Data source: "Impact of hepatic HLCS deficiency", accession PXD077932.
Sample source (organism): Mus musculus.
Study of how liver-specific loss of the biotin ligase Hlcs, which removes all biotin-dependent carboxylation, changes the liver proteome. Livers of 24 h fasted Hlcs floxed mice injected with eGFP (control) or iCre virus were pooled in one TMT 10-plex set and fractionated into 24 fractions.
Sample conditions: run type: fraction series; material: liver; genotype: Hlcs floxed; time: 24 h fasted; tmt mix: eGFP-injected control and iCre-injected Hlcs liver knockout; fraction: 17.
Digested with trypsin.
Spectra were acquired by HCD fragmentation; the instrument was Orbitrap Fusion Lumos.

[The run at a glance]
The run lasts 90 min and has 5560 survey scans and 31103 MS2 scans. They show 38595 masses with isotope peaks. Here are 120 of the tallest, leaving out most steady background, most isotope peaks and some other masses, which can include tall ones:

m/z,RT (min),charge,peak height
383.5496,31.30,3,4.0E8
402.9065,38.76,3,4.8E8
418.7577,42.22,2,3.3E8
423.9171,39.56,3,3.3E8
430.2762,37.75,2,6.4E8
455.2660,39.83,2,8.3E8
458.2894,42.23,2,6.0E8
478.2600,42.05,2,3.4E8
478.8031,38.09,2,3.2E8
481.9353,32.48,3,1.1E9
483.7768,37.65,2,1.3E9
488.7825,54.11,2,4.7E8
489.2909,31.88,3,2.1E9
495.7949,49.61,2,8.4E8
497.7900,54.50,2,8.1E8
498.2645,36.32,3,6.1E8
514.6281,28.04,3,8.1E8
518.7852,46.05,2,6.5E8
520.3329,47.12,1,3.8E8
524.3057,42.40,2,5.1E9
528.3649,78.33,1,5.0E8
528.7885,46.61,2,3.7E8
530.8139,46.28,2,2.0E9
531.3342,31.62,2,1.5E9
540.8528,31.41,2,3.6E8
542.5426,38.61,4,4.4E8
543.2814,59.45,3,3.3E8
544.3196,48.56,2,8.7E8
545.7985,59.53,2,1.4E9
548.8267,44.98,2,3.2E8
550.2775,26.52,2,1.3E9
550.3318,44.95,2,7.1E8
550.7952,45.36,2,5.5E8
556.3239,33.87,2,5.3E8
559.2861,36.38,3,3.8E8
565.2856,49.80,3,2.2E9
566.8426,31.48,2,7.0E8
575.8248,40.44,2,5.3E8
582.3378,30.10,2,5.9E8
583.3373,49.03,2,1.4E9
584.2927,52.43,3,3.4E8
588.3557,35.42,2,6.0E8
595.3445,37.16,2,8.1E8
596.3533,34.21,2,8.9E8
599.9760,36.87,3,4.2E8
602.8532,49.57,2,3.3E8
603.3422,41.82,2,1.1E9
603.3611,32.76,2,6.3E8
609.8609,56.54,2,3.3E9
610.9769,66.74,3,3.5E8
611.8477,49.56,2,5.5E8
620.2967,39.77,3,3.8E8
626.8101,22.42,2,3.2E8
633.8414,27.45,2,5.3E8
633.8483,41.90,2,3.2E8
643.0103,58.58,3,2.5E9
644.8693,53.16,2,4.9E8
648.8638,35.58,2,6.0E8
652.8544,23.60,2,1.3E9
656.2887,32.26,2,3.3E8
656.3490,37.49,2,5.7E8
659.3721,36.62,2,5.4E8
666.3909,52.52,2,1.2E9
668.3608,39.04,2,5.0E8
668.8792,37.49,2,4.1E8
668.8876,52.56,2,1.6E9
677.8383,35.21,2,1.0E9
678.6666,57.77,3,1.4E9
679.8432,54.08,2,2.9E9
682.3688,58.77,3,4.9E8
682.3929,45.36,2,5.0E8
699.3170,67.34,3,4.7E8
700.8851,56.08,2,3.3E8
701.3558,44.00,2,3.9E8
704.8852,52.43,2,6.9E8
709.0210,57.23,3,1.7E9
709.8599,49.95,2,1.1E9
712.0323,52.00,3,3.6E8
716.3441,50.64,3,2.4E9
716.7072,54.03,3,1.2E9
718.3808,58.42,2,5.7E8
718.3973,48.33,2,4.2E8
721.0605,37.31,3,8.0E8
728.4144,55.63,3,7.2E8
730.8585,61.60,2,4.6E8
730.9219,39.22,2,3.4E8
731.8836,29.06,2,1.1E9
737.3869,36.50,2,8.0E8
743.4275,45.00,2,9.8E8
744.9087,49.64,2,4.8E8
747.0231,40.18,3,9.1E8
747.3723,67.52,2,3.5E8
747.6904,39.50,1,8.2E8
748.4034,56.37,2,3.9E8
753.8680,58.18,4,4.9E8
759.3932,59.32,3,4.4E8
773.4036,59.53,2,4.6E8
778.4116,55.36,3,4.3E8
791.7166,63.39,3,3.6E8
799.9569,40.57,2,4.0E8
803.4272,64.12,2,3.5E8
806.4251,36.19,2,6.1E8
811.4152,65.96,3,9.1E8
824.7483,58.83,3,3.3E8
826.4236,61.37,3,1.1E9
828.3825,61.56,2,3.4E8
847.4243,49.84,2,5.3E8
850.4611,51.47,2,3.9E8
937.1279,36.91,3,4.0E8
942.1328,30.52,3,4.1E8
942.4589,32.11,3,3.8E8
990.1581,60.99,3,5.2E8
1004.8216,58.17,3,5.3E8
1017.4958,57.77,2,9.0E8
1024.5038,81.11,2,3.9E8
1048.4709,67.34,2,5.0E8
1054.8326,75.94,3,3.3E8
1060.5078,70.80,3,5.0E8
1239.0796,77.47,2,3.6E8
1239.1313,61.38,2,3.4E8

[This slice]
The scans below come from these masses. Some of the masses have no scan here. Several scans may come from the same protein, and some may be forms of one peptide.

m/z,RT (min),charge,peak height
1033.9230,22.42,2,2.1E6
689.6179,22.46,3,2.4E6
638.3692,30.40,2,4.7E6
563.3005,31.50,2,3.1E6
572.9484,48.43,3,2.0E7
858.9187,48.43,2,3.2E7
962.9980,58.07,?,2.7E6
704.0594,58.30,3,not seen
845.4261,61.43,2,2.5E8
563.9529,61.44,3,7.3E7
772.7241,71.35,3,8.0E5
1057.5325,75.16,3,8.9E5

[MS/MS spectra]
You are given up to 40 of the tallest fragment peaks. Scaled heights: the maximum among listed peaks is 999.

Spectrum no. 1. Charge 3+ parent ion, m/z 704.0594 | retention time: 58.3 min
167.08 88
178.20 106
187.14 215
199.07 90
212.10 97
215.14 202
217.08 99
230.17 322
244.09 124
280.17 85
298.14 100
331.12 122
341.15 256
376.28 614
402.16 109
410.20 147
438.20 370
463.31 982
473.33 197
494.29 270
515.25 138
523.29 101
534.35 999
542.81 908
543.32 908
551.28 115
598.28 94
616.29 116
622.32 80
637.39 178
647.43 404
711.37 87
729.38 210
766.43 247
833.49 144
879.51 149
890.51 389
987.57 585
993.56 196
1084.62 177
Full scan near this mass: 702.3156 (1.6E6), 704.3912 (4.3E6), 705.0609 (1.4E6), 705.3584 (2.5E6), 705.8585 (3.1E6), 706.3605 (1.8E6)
Peptide: TLASENIPSLPPGGELASK(tmt)
ID confidence: secure, 99%
Fragment assignments: 187.14 -> a(2); 199.07 -> int. SE-H2O; 212.10 -> int. PGG; 215.14 -> b(2); 217.08 -> int. SE; 230.17 -> intact tag; 244.09 -> int. EN; 331.12 -> int. SEN; 341.15 -> int. PGGE; 376.28 -> y(1); 402.16 -> int. ASEN; 438.20 -> int. PPGGE; 463.31 -> y(2); 494.29 -> y(8) 2+; 534.35 -> y(3); 542.81 -> y(9) 2+; 543.32 -> y(9) 2+ 13C; 551.28 -> int. PPGGEL; 598.28 -> b(6)-H2O; 616.29 -> b(6); 647.43 -> y(4); 711.37 -> b(7)-H2O; 729.38 -> b(7); 833.49 -> y(6); 890.51 -> y(7); 987.57 -> y(8); 1084.62 -> y(9)

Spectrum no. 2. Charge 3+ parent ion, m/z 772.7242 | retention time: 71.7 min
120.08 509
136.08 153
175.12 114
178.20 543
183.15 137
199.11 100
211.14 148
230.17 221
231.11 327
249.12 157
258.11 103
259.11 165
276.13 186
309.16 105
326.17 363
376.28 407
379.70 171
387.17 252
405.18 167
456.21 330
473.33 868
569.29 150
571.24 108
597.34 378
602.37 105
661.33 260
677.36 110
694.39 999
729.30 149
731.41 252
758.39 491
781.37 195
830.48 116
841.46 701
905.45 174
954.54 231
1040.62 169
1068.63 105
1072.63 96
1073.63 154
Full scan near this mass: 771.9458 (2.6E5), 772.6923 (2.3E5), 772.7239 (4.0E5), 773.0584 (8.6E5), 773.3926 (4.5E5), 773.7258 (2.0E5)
Peptide: EFQPLDPTQELIFPPELM(ox)R
ID confidence: probable, 85%
Also possible: another sequence or form (outside chance, 15%)
Fragment assignments: 120.08 -> imm F; 175.12 -> y(1); 249.12 -> a(2); 259.11 -> b(2)-H2O; 326.17 -> int. PLD; 379.70 -> y(6) 2+; 387.17 -> b(3)-H2O; 405.18 -> b(3); 456.21 -> int. PTQE; 569.29 -> int. PTQEL; 597.34 -> y(5)-CH4SO; 661.33 -> y(5); 694.39 -> y(6)-CH4SO; 758.39 -> y(6); 841.46 -> y(7)-CH4SO; 905.45 -> y(7); 954.54 -> y(8)-CH4SO

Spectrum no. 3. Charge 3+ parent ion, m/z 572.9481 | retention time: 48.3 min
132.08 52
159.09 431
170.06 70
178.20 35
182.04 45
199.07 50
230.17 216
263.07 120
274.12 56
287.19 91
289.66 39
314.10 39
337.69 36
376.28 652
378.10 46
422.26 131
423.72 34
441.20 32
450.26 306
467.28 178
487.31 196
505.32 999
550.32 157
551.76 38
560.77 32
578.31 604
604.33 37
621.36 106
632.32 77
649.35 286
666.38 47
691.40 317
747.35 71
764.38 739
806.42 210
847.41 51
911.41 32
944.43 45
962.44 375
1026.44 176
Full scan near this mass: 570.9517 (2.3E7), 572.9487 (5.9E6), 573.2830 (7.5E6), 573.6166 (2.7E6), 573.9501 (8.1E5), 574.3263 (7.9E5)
Peptide: (tmt)-GYQADM(ox)DWEK(tmt)
ID confidence: secure, 99%
Fragment assignments: 159.09 -> imm W; 230.17 -> intact tag; 263.07 -> int. DM(ox); 287.19 -> b(1); 337.69 -> y(3)-NH3 2+; 376.28 -> y(1); 378.10 -> int. DM(ox)D; 422.26 -> a(2); 450.26 -> b(2); 487.31 -> y(2)-H2O; 505.32 -> y(2); 550.32 -> a(3); 578.31 -> b(3); 621.36 -> a(4); 632.32 -> b(4)-NH3; 649.35 -> b(4); 691.40 -> y(3); 747.35 -> b(5)-NH3; 764.38 -> b(5); 806.42 -> y(4); 847.41 -> b(6)-CH4SO; 911.41 -> b(6); 962.44 -> b(7)-CH4SO; 1026.44 -> b(7)

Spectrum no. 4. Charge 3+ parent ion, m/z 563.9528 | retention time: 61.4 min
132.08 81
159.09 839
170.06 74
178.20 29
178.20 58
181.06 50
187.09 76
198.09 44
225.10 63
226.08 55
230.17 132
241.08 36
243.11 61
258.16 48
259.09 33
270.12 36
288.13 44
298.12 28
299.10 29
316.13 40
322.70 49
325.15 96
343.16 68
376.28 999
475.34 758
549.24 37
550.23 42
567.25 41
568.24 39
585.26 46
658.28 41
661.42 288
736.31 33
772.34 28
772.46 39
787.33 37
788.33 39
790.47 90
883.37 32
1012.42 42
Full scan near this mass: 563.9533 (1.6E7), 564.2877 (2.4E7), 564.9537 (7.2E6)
Peptide: QNPSGTWEEWVK(tmt)
ID confidence: secure, 99%
Fragment assignments: 159.09 -> imm W; 225.10 -> b(2)-H2O; 226.08 -> b(2)-NH3; 230.17 -> intact tag; 241.08 -> int. EE-H2O; 243.11 -> b(2); 259.09 -> int. EE; 270.12 -> int. TW-H2O; 288.13 -> int. TW; 298.12 -> int. WE-H2O; 316.13 -> int. WE; 322.70 -> y(3)-NH3 2+; 343.16 -> int. PSGT; 376.28 -> y(1); 475.34 -> y(2); 567.25 -> b(6)-H2O; 568.24 -> b(6)-NH3; 585.26 -> b(6); 658.28 -> int. PSGTWE; 661.42 -> y(3); 772.46 -> y(4)-H2O; 790.47 -> y(4)

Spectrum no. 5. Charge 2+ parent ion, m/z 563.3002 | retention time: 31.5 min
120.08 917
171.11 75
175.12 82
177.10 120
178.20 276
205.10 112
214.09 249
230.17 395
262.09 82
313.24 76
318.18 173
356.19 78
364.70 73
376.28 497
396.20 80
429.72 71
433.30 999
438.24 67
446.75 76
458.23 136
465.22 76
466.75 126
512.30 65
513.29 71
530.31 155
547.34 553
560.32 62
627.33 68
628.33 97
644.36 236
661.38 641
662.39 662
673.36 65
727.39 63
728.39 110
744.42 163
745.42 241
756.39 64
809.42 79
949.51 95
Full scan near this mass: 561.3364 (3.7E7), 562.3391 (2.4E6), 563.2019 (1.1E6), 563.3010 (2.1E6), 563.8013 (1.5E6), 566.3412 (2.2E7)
Peptide: IGFM(ox)NNGK(tmt)
ID confidence: secure, 99%
Fragment assignments: 120.08 -> imm F; 171.11 -> b(2); 177.10 -> int. GF-CO; 205.10 -> int. GF; 230.17 -> intact tag; 262.09 -> int. M(ox)N; 318.18 -> b(3); 376.28 -> y(1); 396.20 -> y(5)-NH3 2+; 433.30 -> y(2); 465.22 -> b(4); 530.31 -> y(3)-NH3; 547.34 -> y(3); 644.36 -> y(4)-NH3; 661.38 -> y(4); 744.42 -> y(5)-CH4SO

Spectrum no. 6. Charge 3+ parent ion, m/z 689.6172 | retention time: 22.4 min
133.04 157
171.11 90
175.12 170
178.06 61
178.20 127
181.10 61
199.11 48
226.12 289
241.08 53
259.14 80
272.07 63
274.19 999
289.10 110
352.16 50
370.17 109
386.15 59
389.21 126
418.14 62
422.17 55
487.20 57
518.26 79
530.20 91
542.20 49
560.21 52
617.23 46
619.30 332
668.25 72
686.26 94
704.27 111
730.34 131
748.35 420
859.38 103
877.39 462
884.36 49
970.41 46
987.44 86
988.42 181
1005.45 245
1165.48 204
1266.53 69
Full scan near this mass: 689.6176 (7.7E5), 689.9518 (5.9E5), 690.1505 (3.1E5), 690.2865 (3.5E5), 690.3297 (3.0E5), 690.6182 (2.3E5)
Peptide: SGPQC(cam)SSPTC(cam)QEETEDVR
ID confidence: secure, 99%
Fragment assignments: 133.04 -> imm C(cam); 171.11 -> int. PT-CO; 175.12 -> y(1); 181.10 -> int. PT-H2O; 199.11 -> int. PT; 226.12 -> int. PQ; 274.19 -> y(2); 289.10 -> int. QC(cam); 352.16 -> b(4)-H2O; 370.17 -> b(4); 386.15 -> int. PQC(cam); 389.21 -> y(3); 418.14 -> int. C(cam)QE; 487.20 -> int. PTC(cam)Q; 518.26 -> y(4); 530.20 -> b(5); 560.21 -> int. PQC(cam)SS; 617.23 -> b(6); 619.30 -> y(5); 686.26 -> b(7)-H2O; 704.27 -> b(7); 730.34 -> y(6)-H2O; 748.35 -> y(6); 859.38 -> y(7)-H2O; 877.39 -> y(7); 884.36 -> b(9)-H2O; 987.44 -> y(8)-H2O; 988.42 -> y(8)-NH3; 1005.45 -> y(8); 1165.48 -> y(9); 1266.53 -> y(10)

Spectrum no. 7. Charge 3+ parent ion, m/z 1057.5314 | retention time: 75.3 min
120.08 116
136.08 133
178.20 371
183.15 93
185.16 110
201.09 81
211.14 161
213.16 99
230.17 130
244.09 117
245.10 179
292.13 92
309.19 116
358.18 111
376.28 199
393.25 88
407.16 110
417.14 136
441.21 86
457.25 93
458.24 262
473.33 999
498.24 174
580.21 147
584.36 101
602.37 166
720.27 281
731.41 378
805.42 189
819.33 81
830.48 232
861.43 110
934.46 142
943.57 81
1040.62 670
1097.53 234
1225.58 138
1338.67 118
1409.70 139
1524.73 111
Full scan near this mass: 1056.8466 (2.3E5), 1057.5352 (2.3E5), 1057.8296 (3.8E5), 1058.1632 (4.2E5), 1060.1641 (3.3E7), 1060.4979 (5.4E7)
Peptide: (tmt)-YQDIEPMIVTVQDALQYESFIGPER
ID confidence: probable, 90%
Fragment assignments: 120.08 -> imm F; 136.08 -> imm Y; 230.17 -> intact tag; 441.21 -> y(4)-NH3; 458.24 -> y(4); 805.42 -> y(7); 934.46 -> y(8); 1097.53 -> y(9); 1225.58 -> y(10); 1338.67 -> y(11); 1409.70 -> y(12); 1524.73 -> y(13)

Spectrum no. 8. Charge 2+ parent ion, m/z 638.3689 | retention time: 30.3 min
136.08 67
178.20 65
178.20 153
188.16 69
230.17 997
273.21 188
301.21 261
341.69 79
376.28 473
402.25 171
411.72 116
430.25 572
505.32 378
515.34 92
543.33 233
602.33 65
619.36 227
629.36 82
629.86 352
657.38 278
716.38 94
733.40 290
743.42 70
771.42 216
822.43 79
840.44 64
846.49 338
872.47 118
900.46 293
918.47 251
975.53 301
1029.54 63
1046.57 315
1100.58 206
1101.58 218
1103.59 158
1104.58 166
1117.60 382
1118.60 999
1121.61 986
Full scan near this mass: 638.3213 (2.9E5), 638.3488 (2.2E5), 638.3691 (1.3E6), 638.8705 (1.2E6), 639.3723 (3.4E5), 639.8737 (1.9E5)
Peptide: (tmt)-AELNNEK(tmt)
ID confidence: secure, 99%
Fragment assignments: 230.17 -> intact tag; 273.21 -> a(1); 301.21 -> b(1); 376.28 -> y(1); 402.25 -> a(2); 430.25 -> b(2); 505.32 -> y(2); 515.34 -> a(3); 543.33 -> b(3); 602.33 -> y(3)-NH3; 619.36 -> y(3); 629.36 -> parent-H2O 2+; 629.86 -> parent-NH3 2+; 657.38 -> b(4); 716.38 -> y(4)-NH3; 733.40 -> y(4); 743.42 -> a(5); 771.42 -> b(5); 846.49 -> y(5); 872.47 -> a(6); 900.46 -> b(6); 975.53 -> y(6)

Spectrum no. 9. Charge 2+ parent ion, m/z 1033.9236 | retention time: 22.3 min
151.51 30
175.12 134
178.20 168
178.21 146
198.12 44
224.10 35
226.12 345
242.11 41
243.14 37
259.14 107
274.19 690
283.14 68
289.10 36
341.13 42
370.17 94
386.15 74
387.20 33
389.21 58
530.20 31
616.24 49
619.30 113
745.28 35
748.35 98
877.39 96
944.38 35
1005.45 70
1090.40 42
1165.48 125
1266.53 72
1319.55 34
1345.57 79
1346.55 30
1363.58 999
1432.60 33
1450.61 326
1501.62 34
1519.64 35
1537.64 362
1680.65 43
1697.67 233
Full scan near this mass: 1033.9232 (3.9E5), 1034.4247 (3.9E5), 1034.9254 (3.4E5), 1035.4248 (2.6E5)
Same neutral mass as scan 6, at another charge and at about the same time. The peaks in common include that scan's y(2), y(3), y(5), y(6), y(7), y(8), y(9) and y(10).
Peptide: SGPQC(cam)SSPTC(cam)QEETEDVR
ID confidence: secure, 99%
Fragment assignments: 175.12 -> y(1); 198.12 -> int. PQ-CO; 224.10 -> b(3)-H2O; 226.12 -> int. PQ; 242.11 -> b(3); 274.19 -> y(2); 283.14 -> int. GPQ; 289.10 -> int. QC(cam); 370.17 -> b(4); 386.15 -> int. PQC(cam); 389.21 -> y(3); 530.20 -> b(5); 616.24 -> int. PTC(cam)QE; 619.30 -> y(5); 745.28 -> int. PTC(cam)QEE; 748.35 -> y(6); 877.39 -> y(7); 1005.45 -> y(8); 1165.48 -> y(9); 1266.53 -> y(10); 1345.57 -> y(11)-H2O; 1346.55 -> y(11)-NH3; 1363.58 -> y(11); 1432.60 -> y(12)-H2O; 1450.61 -> y(12); 1519.64 -> y(13)-H2O; 1537.64 -> y(13); 1680.65 -> y(14)-NH3; 1697.67 -> y(14)

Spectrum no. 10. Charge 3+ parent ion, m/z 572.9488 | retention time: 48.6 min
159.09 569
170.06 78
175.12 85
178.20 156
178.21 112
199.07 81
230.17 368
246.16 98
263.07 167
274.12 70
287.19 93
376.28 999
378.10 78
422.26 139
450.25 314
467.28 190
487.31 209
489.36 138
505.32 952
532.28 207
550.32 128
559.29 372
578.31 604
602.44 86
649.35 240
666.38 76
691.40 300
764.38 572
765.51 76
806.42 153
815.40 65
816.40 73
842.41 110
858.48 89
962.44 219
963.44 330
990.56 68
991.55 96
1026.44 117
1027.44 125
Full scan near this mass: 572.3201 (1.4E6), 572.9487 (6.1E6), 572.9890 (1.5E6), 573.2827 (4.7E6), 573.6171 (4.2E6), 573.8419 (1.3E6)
Same precursor as scan 3 and at about the same time. Recurring here: that scan's b(3), b(4), b(5), b(7), y(1), y(2), y(3) and y(4).
Peptide: (tmt)-GYQADM(ox)DWEK(tmt)
ID confidence: secure, 99%
Fragment assignments: 159.09 -> imm W; 230.17 -> intact tag; 263.07 -> int. DM(ox); 287.19 -> b(1); 376.28 -> y(1); 378.10 -> int. DM(ox)D; 422.26 -> a(2); 450.25 -> b(2); 487.31 -> y(2)-H2O; 505.32 -> y(2); 550.32 -> a(3); 578.31 -> b(3); 649.35 -> b(4); 691.40 -> y(3); 764.38 -> b(5); 806.42 -> y(4); 962.44 -> b(7)-CH4SO; 1026.44 -> b(7); 1027.44 -> b(7) 13C

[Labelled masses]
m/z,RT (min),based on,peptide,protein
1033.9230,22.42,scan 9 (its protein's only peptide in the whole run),SGPQC(cam)SSPTC(cam)QEETEDVR,Palmd (rests on one peptide)
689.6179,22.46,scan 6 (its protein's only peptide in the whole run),SGPQC(cam)SSPTC(cam)QEETEDVR,Palmd (rests on one peptide)
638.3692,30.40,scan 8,(tmt)-AELNNEK(tmt),Ap2b1
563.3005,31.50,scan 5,IGFM(ox)NNGK(tmt),Aox3
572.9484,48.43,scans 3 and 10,(tmt)-GYQADM(ox)DWEK(tmt),Aox3
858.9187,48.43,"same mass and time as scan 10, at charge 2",(tmt)-GYQADM(ox)DWEK(tmt),Aox3
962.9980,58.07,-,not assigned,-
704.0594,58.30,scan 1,TLASENIPSLPPGGELASK(tmt),Ppm1a
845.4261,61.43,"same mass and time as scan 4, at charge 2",QNPSGTWEEWVK(tmt),Aox3
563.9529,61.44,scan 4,QNPSGTWEEWVK(tmt),Aox3
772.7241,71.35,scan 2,EFQPLDPTQELIFPPELM(ox)R,Aox3
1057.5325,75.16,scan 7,(tmt)-YQDIEPMIVTVQDALQYESFIGPER,Aox3

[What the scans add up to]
- Scans 2, 3, 4, 5, 7 and 10: 5 peptides of Aldehyde oxidase 3 (Aox3, G3X982). These scans cover residues 206-224, 693-717, 853-860, 1112-1123 and 1140-1149 of its 1335 residues.